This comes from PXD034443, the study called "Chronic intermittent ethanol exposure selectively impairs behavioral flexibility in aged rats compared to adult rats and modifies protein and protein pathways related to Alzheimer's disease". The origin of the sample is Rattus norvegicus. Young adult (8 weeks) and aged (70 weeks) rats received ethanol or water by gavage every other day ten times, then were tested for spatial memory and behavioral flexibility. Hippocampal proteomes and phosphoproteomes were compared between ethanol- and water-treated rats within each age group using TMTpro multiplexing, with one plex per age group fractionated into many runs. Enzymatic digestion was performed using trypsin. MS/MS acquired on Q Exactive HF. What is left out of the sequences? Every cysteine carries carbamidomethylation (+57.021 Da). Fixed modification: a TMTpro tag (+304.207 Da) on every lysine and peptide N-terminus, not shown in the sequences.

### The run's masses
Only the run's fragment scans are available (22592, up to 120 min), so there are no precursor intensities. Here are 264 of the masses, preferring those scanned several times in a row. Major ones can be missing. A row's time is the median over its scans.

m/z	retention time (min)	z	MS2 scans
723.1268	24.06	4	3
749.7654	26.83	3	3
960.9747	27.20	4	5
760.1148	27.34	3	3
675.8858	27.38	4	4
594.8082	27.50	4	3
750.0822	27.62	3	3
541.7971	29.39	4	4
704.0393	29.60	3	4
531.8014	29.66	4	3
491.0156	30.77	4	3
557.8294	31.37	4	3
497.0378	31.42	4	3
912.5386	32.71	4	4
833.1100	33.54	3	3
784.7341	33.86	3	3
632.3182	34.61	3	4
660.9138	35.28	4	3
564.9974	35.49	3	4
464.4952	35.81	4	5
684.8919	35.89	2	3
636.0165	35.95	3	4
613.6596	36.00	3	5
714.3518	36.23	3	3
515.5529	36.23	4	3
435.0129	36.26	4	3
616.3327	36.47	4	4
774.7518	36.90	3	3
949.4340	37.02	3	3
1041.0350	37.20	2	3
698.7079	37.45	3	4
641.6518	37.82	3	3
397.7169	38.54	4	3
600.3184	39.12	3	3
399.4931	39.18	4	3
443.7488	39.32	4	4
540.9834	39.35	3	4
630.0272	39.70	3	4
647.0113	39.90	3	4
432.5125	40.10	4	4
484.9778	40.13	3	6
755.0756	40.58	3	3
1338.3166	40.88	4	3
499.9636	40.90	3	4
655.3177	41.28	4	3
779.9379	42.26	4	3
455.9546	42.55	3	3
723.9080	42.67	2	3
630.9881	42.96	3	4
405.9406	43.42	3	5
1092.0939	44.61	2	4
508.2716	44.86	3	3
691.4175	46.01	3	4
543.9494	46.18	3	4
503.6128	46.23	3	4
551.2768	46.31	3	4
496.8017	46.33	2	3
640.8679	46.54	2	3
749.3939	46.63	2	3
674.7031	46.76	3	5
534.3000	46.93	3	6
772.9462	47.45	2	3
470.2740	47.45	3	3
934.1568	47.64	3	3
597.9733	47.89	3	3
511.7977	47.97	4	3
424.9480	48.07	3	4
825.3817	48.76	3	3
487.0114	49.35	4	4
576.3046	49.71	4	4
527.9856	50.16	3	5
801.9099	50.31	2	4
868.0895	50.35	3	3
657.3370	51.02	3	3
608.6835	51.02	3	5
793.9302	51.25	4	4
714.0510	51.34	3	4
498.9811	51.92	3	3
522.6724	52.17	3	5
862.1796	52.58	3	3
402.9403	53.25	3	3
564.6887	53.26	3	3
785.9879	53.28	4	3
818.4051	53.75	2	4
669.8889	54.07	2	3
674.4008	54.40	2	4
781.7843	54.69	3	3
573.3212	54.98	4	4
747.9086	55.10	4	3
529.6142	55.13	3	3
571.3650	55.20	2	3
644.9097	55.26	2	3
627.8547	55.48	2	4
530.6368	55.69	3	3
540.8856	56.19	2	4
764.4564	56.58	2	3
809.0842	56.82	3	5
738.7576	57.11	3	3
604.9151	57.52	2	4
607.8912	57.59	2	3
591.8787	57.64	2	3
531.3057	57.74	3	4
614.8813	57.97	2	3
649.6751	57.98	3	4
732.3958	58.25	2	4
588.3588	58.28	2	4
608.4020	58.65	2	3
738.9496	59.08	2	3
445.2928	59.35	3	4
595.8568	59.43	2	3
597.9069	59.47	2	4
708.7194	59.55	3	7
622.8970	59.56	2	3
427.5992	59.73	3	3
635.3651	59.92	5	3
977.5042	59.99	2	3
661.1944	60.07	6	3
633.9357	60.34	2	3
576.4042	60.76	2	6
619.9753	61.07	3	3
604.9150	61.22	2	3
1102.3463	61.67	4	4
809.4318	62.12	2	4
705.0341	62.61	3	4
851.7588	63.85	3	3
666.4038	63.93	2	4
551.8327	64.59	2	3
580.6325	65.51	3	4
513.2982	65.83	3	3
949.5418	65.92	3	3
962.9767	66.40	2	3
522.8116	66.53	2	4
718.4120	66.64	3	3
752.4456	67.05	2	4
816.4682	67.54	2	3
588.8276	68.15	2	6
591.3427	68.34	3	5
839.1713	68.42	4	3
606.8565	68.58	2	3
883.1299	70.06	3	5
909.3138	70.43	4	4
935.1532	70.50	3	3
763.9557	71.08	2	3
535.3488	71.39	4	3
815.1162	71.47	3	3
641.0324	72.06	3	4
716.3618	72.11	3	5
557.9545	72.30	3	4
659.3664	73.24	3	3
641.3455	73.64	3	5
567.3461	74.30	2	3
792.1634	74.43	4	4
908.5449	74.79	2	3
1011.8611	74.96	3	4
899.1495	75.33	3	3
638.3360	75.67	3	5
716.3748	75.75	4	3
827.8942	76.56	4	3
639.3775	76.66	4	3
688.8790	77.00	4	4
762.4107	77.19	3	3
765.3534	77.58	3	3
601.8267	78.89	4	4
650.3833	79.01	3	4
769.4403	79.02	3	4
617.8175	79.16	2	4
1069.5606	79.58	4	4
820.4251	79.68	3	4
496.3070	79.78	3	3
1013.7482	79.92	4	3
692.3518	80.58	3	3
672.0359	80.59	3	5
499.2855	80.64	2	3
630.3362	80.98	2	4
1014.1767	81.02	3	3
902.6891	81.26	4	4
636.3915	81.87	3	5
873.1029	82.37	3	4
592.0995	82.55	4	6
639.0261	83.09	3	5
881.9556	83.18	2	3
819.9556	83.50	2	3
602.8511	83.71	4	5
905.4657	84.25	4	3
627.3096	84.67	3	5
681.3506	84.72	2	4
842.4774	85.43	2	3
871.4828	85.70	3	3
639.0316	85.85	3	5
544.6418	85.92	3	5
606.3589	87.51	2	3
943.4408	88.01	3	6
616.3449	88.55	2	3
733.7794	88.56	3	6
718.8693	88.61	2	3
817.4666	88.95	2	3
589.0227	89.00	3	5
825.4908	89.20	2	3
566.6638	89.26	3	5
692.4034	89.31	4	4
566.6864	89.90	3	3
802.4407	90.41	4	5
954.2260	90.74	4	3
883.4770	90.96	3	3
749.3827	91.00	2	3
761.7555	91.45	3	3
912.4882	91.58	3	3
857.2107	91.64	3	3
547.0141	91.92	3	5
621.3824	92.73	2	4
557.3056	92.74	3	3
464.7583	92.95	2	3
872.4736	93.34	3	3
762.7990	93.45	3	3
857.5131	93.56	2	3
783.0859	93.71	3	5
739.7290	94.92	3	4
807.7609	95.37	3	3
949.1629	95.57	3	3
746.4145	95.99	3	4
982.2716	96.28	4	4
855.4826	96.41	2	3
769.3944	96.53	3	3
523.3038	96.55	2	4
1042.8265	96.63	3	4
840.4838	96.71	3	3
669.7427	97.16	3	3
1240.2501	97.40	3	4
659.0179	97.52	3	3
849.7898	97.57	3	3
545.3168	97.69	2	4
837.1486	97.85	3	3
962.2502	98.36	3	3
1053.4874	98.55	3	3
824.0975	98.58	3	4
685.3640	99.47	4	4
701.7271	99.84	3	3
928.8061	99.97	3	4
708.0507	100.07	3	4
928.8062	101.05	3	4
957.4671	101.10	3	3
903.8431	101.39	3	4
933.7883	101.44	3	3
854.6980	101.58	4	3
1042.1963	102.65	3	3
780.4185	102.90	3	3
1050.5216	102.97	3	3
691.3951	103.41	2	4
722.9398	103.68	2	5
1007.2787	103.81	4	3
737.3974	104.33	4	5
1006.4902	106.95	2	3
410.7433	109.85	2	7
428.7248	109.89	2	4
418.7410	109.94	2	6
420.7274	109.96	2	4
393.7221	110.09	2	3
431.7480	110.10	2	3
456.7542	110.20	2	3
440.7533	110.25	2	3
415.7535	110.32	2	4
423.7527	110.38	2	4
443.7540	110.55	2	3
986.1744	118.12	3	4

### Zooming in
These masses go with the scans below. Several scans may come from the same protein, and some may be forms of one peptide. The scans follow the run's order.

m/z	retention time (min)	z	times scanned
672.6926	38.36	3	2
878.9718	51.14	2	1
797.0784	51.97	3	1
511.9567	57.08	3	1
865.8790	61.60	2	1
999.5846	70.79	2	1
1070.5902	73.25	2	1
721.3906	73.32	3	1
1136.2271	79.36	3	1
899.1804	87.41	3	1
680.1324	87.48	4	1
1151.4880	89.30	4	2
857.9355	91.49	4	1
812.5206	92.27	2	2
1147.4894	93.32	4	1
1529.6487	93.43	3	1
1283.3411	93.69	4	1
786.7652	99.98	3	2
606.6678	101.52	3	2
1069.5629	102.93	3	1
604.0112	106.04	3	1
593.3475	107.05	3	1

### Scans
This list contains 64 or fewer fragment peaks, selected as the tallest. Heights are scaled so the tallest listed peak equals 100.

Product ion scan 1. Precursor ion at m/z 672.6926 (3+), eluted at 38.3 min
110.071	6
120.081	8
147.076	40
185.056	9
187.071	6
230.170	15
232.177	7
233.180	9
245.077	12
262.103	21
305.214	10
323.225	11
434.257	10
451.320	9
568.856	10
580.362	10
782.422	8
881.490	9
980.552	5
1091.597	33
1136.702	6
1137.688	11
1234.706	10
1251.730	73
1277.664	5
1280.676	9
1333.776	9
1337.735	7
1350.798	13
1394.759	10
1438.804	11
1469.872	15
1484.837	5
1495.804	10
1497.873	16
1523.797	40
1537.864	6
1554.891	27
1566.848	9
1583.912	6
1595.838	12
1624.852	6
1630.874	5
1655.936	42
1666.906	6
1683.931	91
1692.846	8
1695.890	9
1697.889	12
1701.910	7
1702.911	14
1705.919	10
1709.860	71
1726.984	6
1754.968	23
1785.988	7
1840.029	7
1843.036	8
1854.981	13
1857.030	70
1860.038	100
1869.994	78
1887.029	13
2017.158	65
Top candidate: R[Deamidated]KQNDVFGEADQ
Certainty: medium
Runners-up: RKQN[Deamidated]DVFGEADQ, very low
Too few site-determining ions to place the modification firmly.
Source protein: Rab GDP dissociation inhibitor alpha (Gdi1, P50398)
Peaks accounted for (top candidate):
147.076: y1+ +Q
262.103: y2+ +D
1136.702: b4+
568.856: b4++
1251.730: b5+ +D
1350.798: b6+ +V
1497.873: b7+ +F
1554.891: b8+ +G
1683.931: b9+ +E
1754.968: b10+ +A
1869.994: b11+ +D
245.077: y2-NH3+
1234.706: b5-NH3+
1333.776: b6-NH3+
1537.864: b8-NH3+
1666.906: b9-NH3+
1469.872: a7+
1655.936: a9+
120.081: imm. F
305.214: intact tag

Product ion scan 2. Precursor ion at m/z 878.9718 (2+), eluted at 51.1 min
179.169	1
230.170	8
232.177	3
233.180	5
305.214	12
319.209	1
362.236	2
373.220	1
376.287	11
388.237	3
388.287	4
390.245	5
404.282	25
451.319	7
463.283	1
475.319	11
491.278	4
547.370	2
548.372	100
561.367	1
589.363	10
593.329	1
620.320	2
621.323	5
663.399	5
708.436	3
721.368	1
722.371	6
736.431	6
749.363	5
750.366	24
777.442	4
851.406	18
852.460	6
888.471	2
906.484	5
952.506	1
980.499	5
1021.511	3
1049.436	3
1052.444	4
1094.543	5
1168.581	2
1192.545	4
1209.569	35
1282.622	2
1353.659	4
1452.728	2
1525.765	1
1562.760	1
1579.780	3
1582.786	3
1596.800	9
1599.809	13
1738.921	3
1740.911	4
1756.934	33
Top candidate: VANFDENDPK
Certainty: high
Source protein: Rab GDP dissociation inhibitor alpha (Gdi1, P50398)
Peaks accounted for:
451.319: y1+ +K
548.372: y2+ +P
663.399: y3+ +D
777.442: y4+ +N
906.484: y5+ +E
1021.511: y6+ +D
1168.581: y7+ +F
1282.622: y8+ +N
1353.659: y9+ +A
404.282: b1+ +V
475.319: b2+ +A
589.363: b3+ +N
736.431: b4+ +F
980.499: b6+ +DE
1094.543: b7+ +N
1209.569: b8+ +D
888.471: y5-H2O+
1192.545: b8-NH3+
376.287: a1+
561.367: a3+
708.436: a4+
952.506: a6+
1756.934: prec+
305.214: intact tag

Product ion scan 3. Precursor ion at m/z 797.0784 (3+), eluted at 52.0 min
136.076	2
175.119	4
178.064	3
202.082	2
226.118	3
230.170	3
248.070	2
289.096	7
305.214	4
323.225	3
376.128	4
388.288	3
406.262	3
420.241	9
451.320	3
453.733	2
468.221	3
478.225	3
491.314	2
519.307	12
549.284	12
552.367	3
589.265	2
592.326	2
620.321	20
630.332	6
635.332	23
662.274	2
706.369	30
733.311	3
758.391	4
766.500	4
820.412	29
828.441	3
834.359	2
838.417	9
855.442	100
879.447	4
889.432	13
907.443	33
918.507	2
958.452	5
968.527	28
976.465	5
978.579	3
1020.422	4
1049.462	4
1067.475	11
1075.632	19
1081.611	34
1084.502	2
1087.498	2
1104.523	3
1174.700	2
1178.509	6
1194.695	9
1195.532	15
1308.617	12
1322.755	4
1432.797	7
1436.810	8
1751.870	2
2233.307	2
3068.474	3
Top candidate: TNDANSCQIIIPQNQVNR
Certainty: high
Source protein: Rab GDP dissociation inhibitor alpha (Gdi1, P50398) (or a close relative)
Peaks accounted for:
175.119: y1+ +R
630.332: y5+
758.391: y6+ +Q
855.442: y7+ +P
968.527: y8+ +I
1081.611: y9+ +I
1194.695: y10+ +I
1322.755: y11+ +Q
406.262: b1+ +T
635.332: b3+ +ND
706.369: b4+ +A
820.412: b5+ +N
907.443: b6+ +S
1067.475: b7+ +C
1195.532: b8+ +Q
1308.617: b9+ +I
838.417: y7-NH3+
889.432: b6-H2O+
1049.462: b7-H2O+
1178.509: b8-NH3+
879.447: a6+
202.082: NS internal
226.118: PQ internal
248.070: SC internal
289.096: CQ internal
376.128: SCQ internal
468.221: PQNQ internal
305.214: intact tag

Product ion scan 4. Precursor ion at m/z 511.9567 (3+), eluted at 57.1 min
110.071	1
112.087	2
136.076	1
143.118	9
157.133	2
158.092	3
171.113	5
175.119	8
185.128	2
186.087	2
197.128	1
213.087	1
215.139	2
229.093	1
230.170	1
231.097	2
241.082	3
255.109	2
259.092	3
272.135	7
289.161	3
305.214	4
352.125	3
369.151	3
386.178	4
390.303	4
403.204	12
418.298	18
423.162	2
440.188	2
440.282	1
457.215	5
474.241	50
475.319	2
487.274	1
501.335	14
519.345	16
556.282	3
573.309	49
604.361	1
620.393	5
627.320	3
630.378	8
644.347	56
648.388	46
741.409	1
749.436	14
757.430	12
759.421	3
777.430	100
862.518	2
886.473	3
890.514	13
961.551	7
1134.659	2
Top candidate: LTEELAVANNR
Certainty: high
Source protein: Protein RUFY3 (Rufy3, Q5FVJ0)
Peaks accounted for:
175.119: y1+ +R
289.161: y2+ +N
403.204: y3+ +N
474.241: y4+ +A
573.309: y5+ +V
644.347: y6+ +A
757.430: y7+ +L
886.473: y8+ +E
418.298: b1+ +L
519.345: b2+ +T
648.388: b3+ +E
777.430: b4+ +E
890.514: b5+ +L
961.551: b6+ +A
158.092: y1-NH3+
272.135: y2-NH3+
386.178: y3-NH3+
457.215: y4-NH3+
556.282: y5-NH3+
627.320: y6-NH3+
501.335: b2-H2O+
630.378: b3-H2O+
759.421: b4-H2O+
390.303: a1+
620.393: a3+
749.436: a4+
862.518: a5+
143.118: AV-CO internal
157.133: LA-CO internal
171.113: AV internal
185.128: LA internal
186.087: AN internal
213.087: TE-H2O internal
229.093: NN internal
231.097: TE internal
241.082: EE-H2O internal
259.092: EE internal
112.087: imm. R-NH3
305.214: intact tag

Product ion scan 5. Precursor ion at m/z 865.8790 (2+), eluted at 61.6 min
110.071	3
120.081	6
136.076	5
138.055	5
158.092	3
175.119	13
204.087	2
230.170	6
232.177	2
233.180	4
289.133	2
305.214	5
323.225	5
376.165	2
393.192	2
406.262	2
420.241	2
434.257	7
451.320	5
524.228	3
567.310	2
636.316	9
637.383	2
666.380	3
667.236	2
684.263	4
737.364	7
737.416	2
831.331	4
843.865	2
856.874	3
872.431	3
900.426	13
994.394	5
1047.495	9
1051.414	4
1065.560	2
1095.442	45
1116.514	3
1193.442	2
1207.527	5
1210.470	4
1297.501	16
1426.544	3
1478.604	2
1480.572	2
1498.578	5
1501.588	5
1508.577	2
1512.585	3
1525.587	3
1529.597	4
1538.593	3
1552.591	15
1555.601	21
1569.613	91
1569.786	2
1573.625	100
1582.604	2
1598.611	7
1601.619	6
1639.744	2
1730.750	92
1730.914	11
Top candidate: ESDTYFCMSMR
Certainty: high
Source protein: Peptidylglycine alpha-amidating monooxygenase (Pam, P14925)
Peaks accounted for:
175.119: y1+ +R
393.192: y3+ +SM
524.228: y4+ +M
684.263: y5+ +C
831.331: y6+ +F
994.394: y7+ +Y
1095.442: y8+ +T
1210.470: y9+ +D
1297.501: y10+ +S
434.257: b1+ +E
636.316: b3+ +SD
737.364: b4+ +T
900.426: b5+ +Y
1047.495: b6+ +F
1207.527: b7+ +C
158.092: y1-NH3+
289.133: y2-NH3+
376.165: y3-NH3+
667.236: y5-NH3+
1193.442: y9-NH3+
406.262: a1+
872.431: a5+
856.874: prec-H2O++
1730.750: prec+
120.081: imm. F
136.076: imm. Y
305.214: intact tag

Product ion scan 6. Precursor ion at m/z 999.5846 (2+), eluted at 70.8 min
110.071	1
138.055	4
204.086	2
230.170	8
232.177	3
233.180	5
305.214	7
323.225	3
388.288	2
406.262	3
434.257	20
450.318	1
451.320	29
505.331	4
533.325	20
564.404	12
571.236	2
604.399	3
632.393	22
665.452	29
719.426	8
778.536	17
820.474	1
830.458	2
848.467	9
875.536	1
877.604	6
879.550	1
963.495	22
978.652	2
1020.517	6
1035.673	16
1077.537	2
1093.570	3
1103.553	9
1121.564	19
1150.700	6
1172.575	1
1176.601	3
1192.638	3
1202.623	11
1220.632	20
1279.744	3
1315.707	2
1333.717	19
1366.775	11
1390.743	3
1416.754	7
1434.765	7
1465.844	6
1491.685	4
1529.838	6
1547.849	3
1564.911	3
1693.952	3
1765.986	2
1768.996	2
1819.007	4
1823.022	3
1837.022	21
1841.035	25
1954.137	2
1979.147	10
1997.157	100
Top candidate: EVVSEDGTVITIK
Certainty: high
Source protein: Kelch domain containing 4 (Klhdc4, D3ZU48)
Peaks accounted for:
451.320: y1+ +K
564.404: y2+ +I
665.452: y3+ +T
778.536: y4+ +I
877.604: y5+ +V
978.652: y6+ +T
1035.673: y7+ +G
1150.700: y8+ +D
1279.744: y9+ +E
1366.775: y10+ +S
1465.844: y11+ +V
1564.911: y12+ +V
434.257: b1+ +E
533.325: b2+ +V
632.393: b3+ +V
719.426: b4+ +S
848.467: b5+ +E
963.495: b6+ +D
1020.517: b7+ +G
1121.564: b8+ +T
1220.632: b9+ +V
1333.717: b10+ +I
1434.765: b11+ +T
1547.849: b12+ +I
830.458: b5-H2O+
1103.553: b8-H2O+
1202.623: b9-H2O+
1315.707: b10-H2O+
1416.754: b11-H2O+
1529.838: b12-H2O+
406.262: a1+
505.331: a2+
604.399: a3+
820.474: a5+
1093.570: a8+
1192.638: a9+
305.214: intact tag

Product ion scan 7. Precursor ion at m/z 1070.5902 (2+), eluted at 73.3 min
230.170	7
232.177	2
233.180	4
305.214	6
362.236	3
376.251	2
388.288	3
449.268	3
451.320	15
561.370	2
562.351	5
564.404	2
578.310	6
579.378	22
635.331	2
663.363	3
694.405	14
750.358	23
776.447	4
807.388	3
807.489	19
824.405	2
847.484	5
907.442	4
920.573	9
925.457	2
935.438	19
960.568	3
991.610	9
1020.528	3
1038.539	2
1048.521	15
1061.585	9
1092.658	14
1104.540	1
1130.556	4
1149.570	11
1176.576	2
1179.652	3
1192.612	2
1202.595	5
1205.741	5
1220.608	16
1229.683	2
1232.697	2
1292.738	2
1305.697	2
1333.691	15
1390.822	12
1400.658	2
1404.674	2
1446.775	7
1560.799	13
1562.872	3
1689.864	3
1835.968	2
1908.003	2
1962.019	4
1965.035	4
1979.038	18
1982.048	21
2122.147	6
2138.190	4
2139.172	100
Top candidate: GSEGDGQITAILDQK
Certainty: high
Source protein: Protein RUFY3 (Rufy3, Q5FVJ0)
Peaks accounted for:
451.320: y1+ +K
579.378: y2+ +Q
694.405: y3+ +D
807.489: y4+ +L
920.573: y5+ +I
991.610: y6+ +A
1092.658: y7+ +T
1205.741: y8+ +I
1390.822: y10+ +GQ
1562.872: y12+ +GD
362.236: b1+ +G
449.268: b2+ +S
578.310: b3+ +E
635.331: b4+ +G
750.358: b5+ +D
935.438: b7+ +GQ
1048.521: b8+ +I
1149.570: b9+ +T
1220.608: b10+ +A
1333.691: b11+ +I
1446.775: b12+ +L
1689.864: b14+ +DQ
561.370: y2-H2O+
562.351: y2-NH3+
1202.595: b10-H2O+
907.442: a7+
1020.528: a8+
1192.612: a10+
1305.697: a11+
1061.585: prec-H2O++
305.214: intact tag

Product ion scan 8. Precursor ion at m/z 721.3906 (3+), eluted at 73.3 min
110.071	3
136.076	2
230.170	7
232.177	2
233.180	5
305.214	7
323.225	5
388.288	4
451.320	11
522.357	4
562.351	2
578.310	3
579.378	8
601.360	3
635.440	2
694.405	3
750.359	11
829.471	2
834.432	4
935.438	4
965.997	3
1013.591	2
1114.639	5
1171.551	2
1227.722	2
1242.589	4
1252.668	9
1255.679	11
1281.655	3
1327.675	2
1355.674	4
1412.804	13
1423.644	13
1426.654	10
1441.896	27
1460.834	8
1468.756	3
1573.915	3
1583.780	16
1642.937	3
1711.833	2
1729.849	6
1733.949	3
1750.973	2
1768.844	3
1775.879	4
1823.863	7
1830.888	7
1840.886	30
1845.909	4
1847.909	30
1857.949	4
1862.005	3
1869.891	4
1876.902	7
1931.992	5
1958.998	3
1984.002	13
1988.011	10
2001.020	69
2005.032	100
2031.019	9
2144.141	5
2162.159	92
Top candidate: unidentified

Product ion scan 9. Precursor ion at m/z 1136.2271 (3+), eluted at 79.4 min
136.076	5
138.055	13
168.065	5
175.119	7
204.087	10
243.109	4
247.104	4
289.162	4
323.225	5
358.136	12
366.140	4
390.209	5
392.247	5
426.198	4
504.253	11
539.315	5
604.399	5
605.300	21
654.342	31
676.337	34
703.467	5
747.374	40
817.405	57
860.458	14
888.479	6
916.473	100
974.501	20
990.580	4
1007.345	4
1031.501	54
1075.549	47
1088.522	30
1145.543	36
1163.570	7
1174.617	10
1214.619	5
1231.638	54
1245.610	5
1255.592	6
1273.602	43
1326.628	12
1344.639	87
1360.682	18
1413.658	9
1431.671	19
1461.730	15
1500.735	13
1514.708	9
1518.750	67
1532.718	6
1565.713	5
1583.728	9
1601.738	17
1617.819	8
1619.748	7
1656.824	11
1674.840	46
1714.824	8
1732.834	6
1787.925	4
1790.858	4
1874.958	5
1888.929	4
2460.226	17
Top candidate: SFDYVN[Deamidated]GGQASTSIGVGTEGVTNLAATNTNR
Certainty: high
Source protein: Hyccin PI4KA lipid kinase complex subunit 2 (Hycc2, A0ABK0LQQ4)
Peaks accounted for:
175.119: y1+ +R
289.162: y2+ +N
390.209: y3+ +T
504.253: y4+ +N
605.300: y5+ +T
676.337: y6+ +A
747.374: y7+ +A
860.458: y8+ +L
974.501: y9+ +N
1075.549: y10+ +T
1174.617: y11+ +V
1231.638: y12+ +G
1360.682: y13+ +E
1461.730: y14+ +T
1518.750: y15+ +G
1617.819: y16+ +V
1674.840: y17+ +G
1787.925: y18+ +I
1874.958: y19+ +S
392.247: b1+ +S
539.315: b2+ +F
654.342: b3+ +D
817.405: b4+ +Y
916.473: b5+ +V
1031.501: b6+ +N[Deamidated]
1088.522: b7+ +G
1145.543: b8+ +G
1273.602: b9+ +Q
1344.639: b10+ +A
1431.671: b11+ +S
1532.718: b12+ +T
1619.748: b13+ +S
1732.834: b14+ +I
1888.929: b16+ +GV
1214.619: y12-NH3+
1500.735: y15-H2O+
1656.824: y17-H2O+
1255.592: b9-H2O+
1326.628: b10-H2O+
1413.658: b11-H2O+
1514.708: b12-H2O+
1601.738: b13-H2O+
1714.824: b14-H2O+
888.479: a5+
1245.610: a9+
243.109: GGQ internal
358.136: N[Deamidated]GGQ internal
136.076: imm. Y

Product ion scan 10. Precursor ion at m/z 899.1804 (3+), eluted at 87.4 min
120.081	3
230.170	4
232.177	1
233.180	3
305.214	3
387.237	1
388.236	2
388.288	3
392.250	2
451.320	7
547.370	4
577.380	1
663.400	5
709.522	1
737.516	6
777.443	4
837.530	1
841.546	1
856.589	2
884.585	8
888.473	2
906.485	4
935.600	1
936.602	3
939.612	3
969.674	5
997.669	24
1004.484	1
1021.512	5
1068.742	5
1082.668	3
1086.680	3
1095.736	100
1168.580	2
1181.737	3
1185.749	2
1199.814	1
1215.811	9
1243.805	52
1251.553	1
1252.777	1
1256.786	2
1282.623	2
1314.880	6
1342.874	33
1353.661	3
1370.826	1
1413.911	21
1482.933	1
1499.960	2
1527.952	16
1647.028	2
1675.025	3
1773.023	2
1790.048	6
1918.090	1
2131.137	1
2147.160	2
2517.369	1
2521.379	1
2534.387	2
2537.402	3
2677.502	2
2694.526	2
Compared with scan 2, this peptide measures about 938.59 Da heavier. Shared peaks include scan 2's y1+, y3+, y4+, y5+, y6+, y7+, y8+ and y9+. Moved by the same mass: scan 2's b1+ to 1342.874 (b6+ here), b2+ to 1413.911 (b7+ here), b3+ to 1527.952 (b8+ here), b4+ to 1675.025 (b9+ here).
Top candidate: KFLVFVANFDENDPK
Certainty: high
Source protein: Rab GDP dissociation inhibitor alpha (Gdi1, P50398)
Peaks accounted for:
451.320: y1+ +K
663.400: y3+ +DP
777.443: y4+ +N
906.485: y5+ +E
1021.512: y6+ +D
1168.580: y7+ +F
1282.623: y8+ +N
1353.661: y9+ +A
737.516: b1+ +K
884.585: b2+ +F
997.669: b3+ +L
1243.805: b5+ +VF
1342.874: b6+ +V
1413.911: b7+ +A
1527.952: b8+ +N
1675.025: b9+ +F
1790.048: b10+ +D
888.473: y5-H2O+
1004.484: y6-NH3+
1773.023: b10-NH3+
2131.137: b13-NH3+
709.522: a1+
856.589: a2+
969.674: a3+
1215.811: a5+
1314.880: a6+
1499.960: a8+
1647.028: a9+
120.081: imm. F
305.214: intact tag

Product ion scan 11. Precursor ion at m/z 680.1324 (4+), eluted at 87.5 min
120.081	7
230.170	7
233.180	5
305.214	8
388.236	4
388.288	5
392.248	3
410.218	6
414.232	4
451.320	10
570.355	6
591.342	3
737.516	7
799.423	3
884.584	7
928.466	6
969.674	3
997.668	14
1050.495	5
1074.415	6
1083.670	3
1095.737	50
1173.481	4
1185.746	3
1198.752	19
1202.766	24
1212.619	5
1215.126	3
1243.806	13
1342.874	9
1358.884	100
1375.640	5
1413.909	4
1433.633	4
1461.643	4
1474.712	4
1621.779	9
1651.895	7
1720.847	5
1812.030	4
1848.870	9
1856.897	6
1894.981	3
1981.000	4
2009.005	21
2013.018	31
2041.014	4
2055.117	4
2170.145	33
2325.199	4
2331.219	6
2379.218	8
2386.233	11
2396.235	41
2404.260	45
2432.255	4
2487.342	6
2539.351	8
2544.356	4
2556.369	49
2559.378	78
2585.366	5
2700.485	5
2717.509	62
Relative to scan 10, the neutral mass is about 21.98 Da heavier. The peaks in common include that scan's b1+, b2+, b3+, b5+, b6+, b7+ and y1+. Shifted by that mass: that scan's y5+ to 928.466, y9+ to 1375.640.
Top candidate: KFLVFVANFDENDPK with a sodium ion in place of a proton (+21.982 Da) (unlocalised)
Certainty: fairly high
Source protein: Rab GDP dissociation inhibitor alpha (Gdi1, P50398)
Peaks accounted for:
451.320: y1+ +K
928.466: y5+
1375.640: y9+
1474.712: y10+ +V
1621.779: y11+ +F
1720.847: y12+ +V
1981.000: y14+ +FL
737.516: b1+ +K
884.584: b2+ +F
997.668: b3+ +L
1243.806: b5+ +VF
1342.874: b6+ +V
1413.909: b7+ +A
2055.117: b12+
2170.145: b13+ +D
969.674: a3+
2717.509: prec+
120.081: imm. F
305.214: intact tag

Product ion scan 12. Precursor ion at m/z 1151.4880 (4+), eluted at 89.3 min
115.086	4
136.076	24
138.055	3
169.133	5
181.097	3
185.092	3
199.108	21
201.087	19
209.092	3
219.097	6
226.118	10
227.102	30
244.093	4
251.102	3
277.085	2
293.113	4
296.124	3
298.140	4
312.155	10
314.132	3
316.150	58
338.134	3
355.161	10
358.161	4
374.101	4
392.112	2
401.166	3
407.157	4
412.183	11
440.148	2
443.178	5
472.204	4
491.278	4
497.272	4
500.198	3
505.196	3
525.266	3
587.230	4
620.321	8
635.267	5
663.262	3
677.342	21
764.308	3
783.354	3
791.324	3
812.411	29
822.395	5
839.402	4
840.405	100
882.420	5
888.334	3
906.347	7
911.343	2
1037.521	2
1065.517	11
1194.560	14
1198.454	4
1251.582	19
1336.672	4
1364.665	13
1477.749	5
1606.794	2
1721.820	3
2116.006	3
Top candidate: GEEGYPQEGILEDM[Oxidation]PVDPSSEAYEM[Oxidation]PSEEGYQDYEPEA
Certainty: fairly high
Source protein: Alpha-synuclein (Snca, P37377)
Peaks accounted for:
219.097: y2+ +EA
316.150: y3+ +P
491.278: b2+ +GE
620.321: b3+ +E
677.342: b4+ +G
840.405: b5+ +Y
1065.517: b7+ +PQ
1194.560: b8+ +E
1251.582: b9+ +G
1364.665: b10+ +I
1477.749: b11+ +L
1606.794: b12+ +E
1721.820: b13+ +D
201.087: y2-H2O+
298.140: y3-H2O+
822.395: b5-H2O+
2116.006: b17-CH4SO+
812.411: a5+
1037.521: a7+
1336.672: a10+
185.092: PS internal
199.108: EP-CO internal
209.092: EP-H2O internal
226.118: PQ internal
227.102: EP internal
244.093: QD internal
277.085: EM[Oxidation] internal
293.113: YE internal
296.124: PSE-H2O internal
312.155: PVD internal
314.132: PSE internal
355.161: PQE internal
358.161: LED internal
374.101: EDM[Oxidation]-H2O internal
392.112: EDM[Oxidation] internal
401.166: PSSE internal
407.157: YQD internal
412.183: PQEG internal
440.148: YEM[Oxidation] internal
443.178: PSEE internal
472.204: PSSEA internal
500.198: PSEEG internal
505.196: LEDM[Oxidation] internal
525.266: PQEGI internal
635.267: PSSEAY internal
663.262: PSEEGY internal
136.076: imm. Y

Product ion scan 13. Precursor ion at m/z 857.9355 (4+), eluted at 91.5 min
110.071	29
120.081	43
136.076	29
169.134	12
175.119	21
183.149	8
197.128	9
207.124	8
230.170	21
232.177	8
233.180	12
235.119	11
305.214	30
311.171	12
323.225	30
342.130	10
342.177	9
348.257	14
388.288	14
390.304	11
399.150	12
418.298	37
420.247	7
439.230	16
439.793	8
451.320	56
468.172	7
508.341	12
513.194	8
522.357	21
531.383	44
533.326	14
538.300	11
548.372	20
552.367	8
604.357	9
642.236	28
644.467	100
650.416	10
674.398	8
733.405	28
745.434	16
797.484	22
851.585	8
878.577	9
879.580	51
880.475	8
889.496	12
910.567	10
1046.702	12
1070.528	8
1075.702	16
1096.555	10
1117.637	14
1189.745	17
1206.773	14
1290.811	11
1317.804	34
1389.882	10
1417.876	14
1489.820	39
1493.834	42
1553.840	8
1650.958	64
Top candidate: not identified

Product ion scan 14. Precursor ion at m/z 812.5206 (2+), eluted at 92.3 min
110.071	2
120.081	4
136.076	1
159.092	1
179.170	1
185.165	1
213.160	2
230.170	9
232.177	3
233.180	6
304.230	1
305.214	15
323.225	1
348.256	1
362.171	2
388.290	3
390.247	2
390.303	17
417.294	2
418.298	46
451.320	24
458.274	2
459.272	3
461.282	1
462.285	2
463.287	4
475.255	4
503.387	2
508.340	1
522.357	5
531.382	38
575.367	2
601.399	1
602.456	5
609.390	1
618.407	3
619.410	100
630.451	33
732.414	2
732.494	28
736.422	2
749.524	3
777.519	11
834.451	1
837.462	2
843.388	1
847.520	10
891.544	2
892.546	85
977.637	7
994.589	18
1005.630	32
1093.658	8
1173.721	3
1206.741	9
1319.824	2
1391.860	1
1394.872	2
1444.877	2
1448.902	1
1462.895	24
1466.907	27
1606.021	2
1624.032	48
Top candidate: ILVFDIPAK
Certainty: high
Source protein: WD repeat domain 54 (Wdr54, D3ZX63)
Peaks accounted for:
451.320: y1+ +K
522.357: y2+ +A
619.410: y3+ +P
732.494: y4+ +I
847.520: y5+ +D
994.589: y6+ +F
1093.658: y7+ +V
1206.741: y8+ +L
418.298: b1+ +I
531.382: b2+ +L
630.451: b3+ +V
777.519: b4+ +F
892.546: b5+ +D
1005.630: b6+ +I
1173.721: b8+ +PA
601.399: y3-H2O+
390.303: a1+
503.387: a2+
602.456: a3+
749.524: a4+
977.637: a6+
1624.032: prec+
185.165: LV-CO internal
213.160: LV internal
362.171: VFD internal
475.255: LVFD internal
120.081: imm. F
305.214: intact tag

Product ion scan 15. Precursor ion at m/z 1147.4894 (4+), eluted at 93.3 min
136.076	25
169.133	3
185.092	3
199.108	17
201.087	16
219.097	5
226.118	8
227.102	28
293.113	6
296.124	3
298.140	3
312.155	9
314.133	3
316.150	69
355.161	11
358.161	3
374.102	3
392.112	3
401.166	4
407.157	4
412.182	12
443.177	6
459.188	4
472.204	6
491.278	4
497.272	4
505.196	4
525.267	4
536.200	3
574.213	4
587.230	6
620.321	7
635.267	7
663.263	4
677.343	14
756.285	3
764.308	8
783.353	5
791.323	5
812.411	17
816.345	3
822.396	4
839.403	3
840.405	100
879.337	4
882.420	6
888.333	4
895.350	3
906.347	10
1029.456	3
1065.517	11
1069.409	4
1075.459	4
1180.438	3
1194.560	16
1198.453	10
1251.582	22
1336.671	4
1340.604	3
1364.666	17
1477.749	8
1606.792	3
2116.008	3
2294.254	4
Top candidate: GEEGYPQEGILEDMPVDPSSEAYEM[Oxidation]PSEEGYQDYEPEA
Certainty: low
Runners-up: GEEGYPQEGILEDM[Oxidation]PVDPSSEAYEMPSEEGYQDYEPEA, low
Too few site-determining ions to place the modification firmly.
Source protein: Alpha-synuclein (Snca, P37377)
Peaks accounted for (top candidate):
219.097: y2+ +EA
316.150: y3+ +P
491.278: b2+ +GE
620.321: b3+ +E
677.343: b4+ +G
840.405: b5+ +Y
1065.517: b7+ +PQ
1194.560: b8+ +E
1251.582: b9+ +G
1364.666: b10+ +I
1477.749: b11+ +L
1606.792: b12+ +E
201.087: y2-H2O+
298.140: y3-H2O+
822.396: b5-H2O+
812.411: a5+
1336.671: a10+
185.092: PS internal
199.108: EP-CO internal
226.118: PQ internal
227.102: EP internal
293.113: YE internal
296.124: PSE-H2O internal
312.155: PVD internal
314.133: PSE internal
355.161: PQE internal
358.161: LED internal
401.166: PSSE internal
407.157: YQD internal
412.182: PQEG internal
443.177: PSEE internal
472.204: PSSEA internal
505.196: DYEP internal
525.267: PQEGI internal
536.200: QDYE internal
635.267: PSSEAY internal
663.263: PSEEGY internal
136.076: imm. Y

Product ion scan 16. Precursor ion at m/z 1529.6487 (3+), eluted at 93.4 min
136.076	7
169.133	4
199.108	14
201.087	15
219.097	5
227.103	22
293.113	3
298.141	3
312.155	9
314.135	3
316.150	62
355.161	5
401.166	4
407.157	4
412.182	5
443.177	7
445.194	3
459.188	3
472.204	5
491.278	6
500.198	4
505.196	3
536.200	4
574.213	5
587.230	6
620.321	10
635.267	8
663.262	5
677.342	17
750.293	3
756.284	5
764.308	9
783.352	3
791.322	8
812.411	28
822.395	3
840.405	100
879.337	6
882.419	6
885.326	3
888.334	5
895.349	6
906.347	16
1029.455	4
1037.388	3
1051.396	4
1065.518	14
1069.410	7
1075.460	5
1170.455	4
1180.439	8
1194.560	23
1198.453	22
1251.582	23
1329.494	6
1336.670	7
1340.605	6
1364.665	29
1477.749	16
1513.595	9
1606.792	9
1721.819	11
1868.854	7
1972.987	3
Compared with scan 12, the neutral mass is about 16.00 Da lighter. The peaks in common include that scan's b8+, b9+, b10+, b11+, b12+, b13+, y2+ and y3+.
Top candidate: GEEGYPQEGILEDM[Oxidation]PVDPSSEAYEMPSEEGYQDYEPEA
Certainty: fairly high
Source protein: Alpha-synuclein (Snca, P37377)
Peaks accounted for:
219.097: y2+ +EA
316.150: y3+ +P
445.194: y4+ +E
1513.595: y13+
491.278: b2+ +GE
620.321: b3+ +E
677.342: b4+ +G
840.405: b5+ +Y
1065.518: b7+ +PQ
1194.560: b8+ +E
1251.582: b9+ +G
1364.665: b10+ +I
1477.749: b11+ +L
1606.792: b12+ +E
1721.819: b13+ +D
1868.854: b14+ +M[Oxidation]
201.087: y2-H2O+
298.141: y3-H2O+
822.395: b5-H2O+
812.411: a5+
1336.670: a10+
199.108: EP-CO internal
227.103: EP internal
293.113: YE internal
312.155: PVD internal
314.135: PSE internal
355.161: PQE internal
401.166: PSSE internal
407.157: YQD internal
412.182: PQEG internal
443.177: PSEE internal
459.188: DM[Oxidation]PV internal
472.204: PSSEA internal
500.198: PSEEG internal
505.196: LEDM[Oxidation] internal
536.200: QDYE internal
635.267: PSSEAY internal
663.262: PSEEGY internal
136.076: imm. Y

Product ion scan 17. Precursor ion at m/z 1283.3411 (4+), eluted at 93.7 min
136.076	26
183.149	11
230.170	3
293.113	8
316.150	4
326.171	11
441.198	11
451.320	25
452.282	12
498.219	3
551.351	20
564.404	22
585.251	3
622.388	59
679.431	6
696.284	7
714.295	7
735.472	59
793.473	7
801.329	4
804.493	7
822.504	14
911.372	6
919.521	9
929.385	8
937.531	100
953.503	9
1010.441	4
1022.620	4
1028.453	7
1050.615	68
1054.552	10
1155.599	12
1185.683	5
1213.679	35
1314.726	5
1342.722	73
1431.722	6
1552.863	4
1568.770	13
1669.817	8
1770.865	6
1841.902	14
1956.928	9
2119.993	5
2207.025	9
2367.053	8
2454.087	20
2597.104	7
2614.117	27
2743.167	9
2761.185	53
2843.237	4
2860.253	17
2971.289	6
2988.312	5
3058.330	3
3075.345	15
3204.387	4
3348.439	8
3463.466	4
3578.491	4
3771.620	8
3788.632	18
Top candidate: FVAISDLYEPIDDGSESQVFCSCSYDATTHFETTCNDIK
Certainty: high
Source protein: Rab GDP dissociation inhibitor alpha (Gdi1, P50398)
Peaks accounted for:
451.320: y1+ +K
564.404: y2+ +I
679.431: y3+ +D
793.473: y4+ +N
953.503: y5+ +C
1054.552: y6+ +T
1155.599: y7+ +T
1431.722: y9+ +FE
1568.770: y10+ +H
1669.817: y11+ +T
1770.865: y12+ +T
1841.902: y13+ +A
1956.928: y14+ +D
2119.993: y15+ +Y
2207.025: y16+ +S
2367.053: y17+ +C
2454.087: y18+ +S
2614.117: y19+ +C
2761.185: y20+ +F
2860.253: y21+ +V
2988.312: y22+ +Q
3075.345: y23+ +S
3204.387: y24+ +E
3348.439: y26+ +GS
3463.466: y27+ +D
3578.491: y28+ +D
3788.632: y30+ +PI
452.282: b1+ +F
551.351: b2+ +V
622.388: b3+ +A
735.472: b4+ +I
822.504: b5+ +S
937.531: b6+ +D
1050.615: b7+ +L
1213.679: b8+ +Y
1342.722: b9+ +E
1552.863: b11+ +PI
2597.104: y19-NH3+
2743.167: y20-H2O+
2843.237: y21-NH3+
2971.289: y22-NH3+
3058.330: y23-NH3+
3771.620: y30-NH3+
804.493: b5-H2O+
919.521: b6-H2O+
1022.620: a7+
1185.683: a8+
1314.726: a9+
293.113: YE internal
316.150: ISD internal
326.171: PID internal
441.198: PIDD internal
498.219: PIDDG internal
585.251: PIDDGS internal
136.076: imm. Y

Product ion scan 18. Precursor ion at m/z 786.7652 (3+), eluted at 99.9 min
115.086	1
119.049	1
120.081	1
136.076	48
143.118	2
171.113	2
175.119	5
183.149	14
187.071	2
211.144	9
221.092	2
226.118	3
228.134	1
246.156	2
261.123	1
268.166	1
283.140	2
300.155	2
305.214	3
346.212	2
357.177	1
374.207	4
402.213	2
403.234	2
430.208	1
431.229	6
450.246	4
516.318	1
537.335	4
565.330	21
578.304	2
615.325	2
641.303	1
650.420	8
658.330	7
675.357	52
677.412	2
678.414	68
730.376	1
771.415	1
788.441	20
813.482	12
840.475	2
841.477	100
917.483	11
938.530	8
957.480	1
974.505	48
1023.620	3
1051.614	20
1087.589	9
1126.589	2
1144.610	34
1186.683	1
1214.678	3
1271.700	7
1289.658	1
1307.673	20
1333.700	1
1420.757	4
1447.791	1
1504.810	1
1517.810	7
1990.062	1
Top candidate: PYLYPLYGLGELPQGFAR
Certainty: high
Source protein: Rab GDP dissociation inhibitor alpha (Gdi1, P50398) (or a close relative)
Peaks accounted for:
175.119: y1+ +R
246.156: y2+ +A
450.246: y4+ +GF
578.304: y5+ +Q
675.357: y6+ +P
788.441: y7+ +L
917.483: y8+ +E
974.505: y9+ +G
1087.589: y10+ +L
1144.610: y11+ +G
1307.673: y12+ +Y
1420.757: y13+ +L
1517.810: y14+ +P
565.330: b2+ +PY
678.414: b3+ +L
841.477: b4+ +Y
938.530: b5+ +P
1051.614: b6+ +L
1214.678: b7+ +Y
1271.700: b8+ +G
658.330: y6-NH3+
771.415: y7-NH3+
957.480: y9-NH3+
1126.589: y11-H2O+
1289.658: y12-H2O+
537.335: a2+
650.420: a3+
813.482: a4+
1023.620: a6+
1186.683: a7+
143.118: GL-CO internal
171.113: GL internal
183.149: PL-CO internal
187.071: GE internal
211.144: PL internal
221.092: YG internal
226.118: PQ internal
228.134: GLG internal
261.123: YP internal
283.140: PQG internal
300.155: LGE internal
357.177: GLGE internal
374.207: LYP internal
430.208: PQGF internal
431.229: PLYG internal
120.081: imm. F
136.076: imm. Y
305.214: intact tag

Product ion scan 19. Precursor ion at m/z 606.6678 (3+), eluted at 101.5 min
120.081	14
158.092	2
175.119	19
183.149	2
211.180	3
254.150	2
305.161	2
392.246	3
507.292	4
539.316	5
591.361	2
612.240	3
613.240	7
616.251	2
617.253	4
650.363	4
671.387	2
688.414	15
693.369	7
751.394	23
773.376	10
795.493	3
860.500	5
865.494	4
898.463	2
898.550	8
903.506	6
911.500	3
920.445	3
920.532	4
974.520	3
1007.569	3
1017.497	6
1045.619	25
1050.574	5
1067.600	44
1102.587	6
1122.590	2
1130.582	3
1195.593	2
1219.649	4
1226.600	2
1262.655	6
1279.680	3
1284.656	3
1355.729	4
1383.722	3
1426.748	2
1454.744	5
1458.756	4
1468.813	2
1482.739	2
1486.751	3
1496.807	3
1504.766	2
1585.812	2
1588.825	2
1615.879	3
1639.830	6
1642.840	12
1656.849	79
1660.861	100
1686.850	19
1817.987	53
Top candidate: SFPDFPIPGVLFR, carrying a sodium ion in place of a proton (+21.982 Da) at an undetermined site
Certainty: fairly high
Source protein: Adenine phosphoribosyltransferase (Aprt, P36972)
Peaks accounted for:
175.119: y1+ +R
591.361: y5+
688.414: y6+ +P
898.550: y8+ +PI
1045.619: y9+ +F
1279.680: y11+ +PD[Cation:Na]
1426.748: y12+ +F
392.246: b1+ +S
539.316: b2+ +F
773.376: b4+ +PD[Cation:Na]
920.445: b5+ +F
1017.497: b6+ +P
1130.582: b7+ +I
1284.656: b9+ +PG
1383.722: b10+ +V
1496.807: b11+ +L
158.092: y1-NH3+
305.161: y2-NH3+
671.387: y6-NH3+
1262.655: y11-NH3+
1102.587: a7+
1355.729: a10+
1468.813: a11+
1817.987: prec+
254.150: PGV internal
120.081: imm. F

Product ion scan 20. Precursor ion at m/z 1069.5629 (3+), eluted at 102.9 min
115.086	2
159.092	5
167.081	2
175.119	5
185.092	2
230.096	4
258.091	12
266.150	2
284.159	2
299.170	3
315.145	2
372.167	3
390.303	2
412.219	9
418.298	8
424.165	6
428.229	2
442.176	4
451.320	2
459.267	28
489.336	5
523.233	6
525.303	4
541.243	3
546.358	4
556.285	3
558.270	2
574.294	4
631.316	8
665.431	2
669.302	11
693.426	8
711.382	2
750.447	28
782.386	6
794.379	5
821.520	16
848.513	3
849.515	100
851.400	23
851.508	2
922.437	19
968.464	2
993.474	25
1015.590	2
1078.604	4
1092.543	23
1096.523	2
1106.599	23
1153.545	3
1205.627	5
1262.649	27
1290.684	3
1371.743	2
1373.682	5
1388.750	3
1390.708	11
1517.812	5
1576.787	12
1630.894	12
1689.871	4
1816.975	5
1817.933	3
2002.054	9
Top candidate: IAGFGVPCPSVQLWQGIVAAGYGN[Deamidated]GQVR
Certainty: high
Source protein: WD repeat domain 54 (Wdr54, D3ZX63)
Peaks accounted for:
175.119: y1+ +R
459.267: y4+ +GQV
574.294: y5+ +N[Deamidated]
631.316: y6+ +G
794.379: y7+ +Y
851.400: y8+ +G
922.437: y9+ +A
993.474: y10+ +A
1092.543: y11+ +V
1205.627: y12+ +I
1262.649: y13+ +G
1390.708: y14+ +Q
1576.787: y15+ +W
1689.871: y16+ +L
1817.933: y17+ +Q
418.298: b1+ +I
489.336: b2+ +A
546.358: b3+ +G
693.426: b4+ +F
750.447: b5+ +G
849.515: b6+ +V
1106.599: b8+ +PC
1290.684: b10+ +PS
1517.812: b12+ +VQ
1630.894: b13+ +L
1816.975: b14+ +W
2002.054: b16+ +QG
1373.682: y14-NH3+
1371.743: b11-H2O+
390.303: a1+
665.431: a4+
821.520: a6+
1078.604: a8+
167.081: PS-H2O internal
185.092: PS internal
230.096: PC-CO internal
258.091: PC internal
266.150: PSV-H2O internal
284.159: PSV internal
299.170: QGI internal
315.145: WQ internal
372.167: WQG internal
412.219: PSVQ internal
428.229: QLW internal
442.176: PCPS internal
525.303: PSVQL internal
541.243: PCPSV internal
556.285: QLWQ internal
669.302: PCPSVQ internal
711.382: PSVQLW internal
159.092: imm. W

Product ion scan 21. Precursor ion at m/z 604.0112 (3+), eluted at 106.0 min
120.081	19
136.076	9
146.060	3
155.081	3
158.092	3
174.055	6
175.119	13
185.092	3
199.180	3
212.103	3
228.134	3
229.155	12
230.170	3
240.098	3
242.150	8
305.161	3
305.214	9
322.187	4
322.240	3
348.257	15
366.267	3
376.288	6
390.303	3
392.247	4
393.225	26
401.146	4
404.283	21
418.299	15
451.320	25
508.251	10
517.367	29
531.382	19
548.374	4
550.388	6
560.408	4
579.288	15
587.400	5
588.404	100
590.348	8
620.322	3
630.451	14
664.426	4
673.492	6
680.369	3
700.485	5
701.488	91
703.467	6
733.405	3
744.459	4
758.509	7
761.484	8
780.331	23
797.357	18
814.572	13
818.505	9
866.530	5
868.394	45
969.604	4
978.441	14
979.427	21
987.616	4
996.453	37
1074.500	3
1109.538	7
Top candidate: VLALIQAW[Dioxidation]ADAFR
Certainty: fairly high
Source protein: Target of myb1 like 2 membrane trafficking protein (Tom1l2, A0A8I5ZP70)
Peaks accounted for:
175.119: y1+ +R
322.187: y2+ +F
393.225: y3+ +A
508.251: y4+ +D
579.288: y5+ +A
797.357: y6+ +W[Dioxidation]
868.394: y7+ +A
996.453: y8+ +Q
1109.538: y9+ +I
404.283: b1+ +V
517.367: b2+ +L
588.404: b3+ +A
701.488: b4+ +L
814.572: b5+ +I
158.092: y1-NH3+
305.161: y2-NH3+
780.331: y6-NH3+
978.441: y8-H2O+
979.427: y8-NH3+
376.288: a1+
560.408: a3+
673.492: a4+
242.150: IQ internal
120.081: imm. F
305.214: intact tag

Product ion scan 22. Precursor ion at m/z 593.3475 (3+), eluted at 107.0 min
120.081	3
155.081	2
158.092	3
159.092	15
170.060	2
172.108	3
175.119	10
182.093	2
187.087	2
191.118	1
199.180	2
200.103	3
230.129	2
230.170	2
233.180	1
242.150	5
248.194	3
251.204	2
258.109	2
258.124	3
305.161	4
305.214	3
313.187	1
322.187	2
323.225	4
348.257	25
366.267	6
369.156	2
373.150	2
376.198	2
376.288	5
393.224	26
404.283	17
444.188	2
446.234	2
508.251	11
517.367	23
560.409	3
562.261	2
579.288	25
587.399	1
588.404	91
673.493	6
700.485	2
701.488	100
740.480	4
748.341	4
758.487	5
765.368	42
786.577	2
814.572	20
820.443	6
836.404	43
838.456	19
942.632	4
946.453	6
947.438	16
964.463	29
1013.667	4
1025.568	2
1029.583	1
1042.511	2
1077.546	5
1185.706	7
Relative to scan 21, the neutral mass is about 31.99 Da lighter. Recurring here: scan 21's b3+, b4+, b5+, y1+, y2+, y3+, y4+ and y5+. Moved by the same mass: scan 21's y6+ to 765.368, y7+ to 836.404, y8+ to 964.463, y9+ to 1077.546.
Top candidate: VLALIQAWADAFR
Certainty: high
Source protein: Target of myb1 like 2 membrane trafficking protein (Tom1l2, A0A8I5ZP70)
Peaks accounted for:
175.119: y1+ +R
322.187: y2+ +F
393.224: y3+ +A
508.251: y4+ +D
579.288: y5+ +A
765.368: y6+ +W
836.404: y7+ +A
964.463: y8+ +Q
1077.546: y9+ +I
404.283: b1+ +V
517.367: b2+ +L
588.404: b3+ +A
701.488: b4+ +L
814.572: b5+ +I
942.632: b6+ +Q
1013.667: b7+ +A
158.092: y1-NH3+
305.161: y2-NH3+
376.198: y3-NH3+
562.261: y5-NH3+
748.341: y6-NH3+
946.453: y8-H2O+
947.438: y8-NH3+
376.288: a1+
560.409: a3+
673.493: a4+
786.577: a5+
172.108: QA-CO internal
200.103: QA internal
230.129: AW-CO internal
242.150: IQ internal
258.109: ADA internal
258.124: AW internal
313.187: IQA internal
373.150: WAD internal
444.188: AWAD internal
120.081: imm. F
159.092: imm. W
305.214: intact tag

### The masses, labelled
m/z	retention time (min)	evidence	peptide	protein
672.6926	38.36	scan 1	R[Deamidated]KQNDVFGEADQ (site uncertain)	Gdi1
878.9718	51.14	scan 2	VANFDENDPK	Gdi1
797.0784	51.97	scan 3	TNDANSCQIIIPQNQVNR	Gdi1 (or a close relative)
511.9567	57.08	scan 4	LTEELAVANNR	Rufy3
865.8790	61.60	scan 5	ESDTYFCMSMR	Pam
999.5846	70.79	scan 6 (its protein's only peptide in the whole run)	EVVSEDGTVITIK	Klhdc4 (rests on one peptide)
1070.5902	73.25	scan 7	GSEGDGQITAILDQK	Rufy3
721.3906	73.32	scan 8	unknown	-
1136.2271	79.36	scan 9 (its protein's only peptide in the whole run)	SFDYVN[Deamidated]GGQASTSIGVGTEGVTNLAATNTNR	Hycc2 (rests on one peptide)
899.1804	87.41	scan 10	KFLVFVANFDENDPK	Gdi1
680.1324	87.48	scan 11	KFLVFVANFDENDPK + a sodium ion in place of a proton (+21.982 Da) (site open)	Gdi1
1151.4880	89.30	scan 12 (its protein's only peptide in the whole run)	GEEGYPQEGILEDM[Oxidation]PVDPSSEAYEM[Oxidation]PSEEGYQDYEPEA	Snca (rests on one peptide)
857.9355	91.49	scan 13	unknown	-
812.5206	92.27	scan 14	ILVFDIPAK	Wdr54
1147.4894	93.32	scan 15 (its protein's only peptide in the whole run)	GEEGYPQEGILEDMPVDPSSEAYEM[Oxidation]PSEEGYQDYEPEA (site uncertain)	Snca (rests on one peptide)
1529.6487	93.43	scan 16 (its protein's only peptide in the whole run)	GEEGYPQEGILEDM[Oxidation]PVDPSSEAYEMPSEEGYQDYEPEA	Snca (rests on one peptide)
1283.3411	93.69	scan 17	FVAISDLYEPIDDGSESQVFCSCSYDATTHFETTCNDIK	Gdi1
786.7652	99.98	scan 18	PYLYPLYGLGELPQGFAR	Gdi1 (or a close relative)
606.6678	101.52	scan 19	SFPDFPIPGVLFR plus a sodium ion in place of a proton (+21.982 Da), site not determined	Aprt
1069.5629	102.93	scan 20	IAGFGVPCPSVQLWQGIVAAGYGN[Deamidated]GQVR	Wdr54
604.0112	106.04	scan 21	VLALIQAW[Dioxidation]ADAFR	Tom1l2
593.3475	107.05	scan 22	VLALIQAWADAFR	Tom1l2

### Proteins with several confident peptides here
- Scans 1, 2, 3, 10, 11, 17 and 18: 6 peptides of Rab GDP dissociation inhibitor alpha (Gdi1, P50398). These scans cover residues 142-156, 223-240, 311-328, 380-418 and 436-447 of its 447 residues. 2 of the peptides could also come from a close relative.
- Scans 4 and 7: 2 peptides of Protein RUFY3 (Rufy3, Q5FVJ0). These scans cover residues 250-264 and 295-305 of its 469 residues.
- Scans 14 and 20: 2 peptides of WD repeat domain 54 (Wdr54, D3ZX63). These scans cover residues 142-150 and 208-235 of its 334 residues.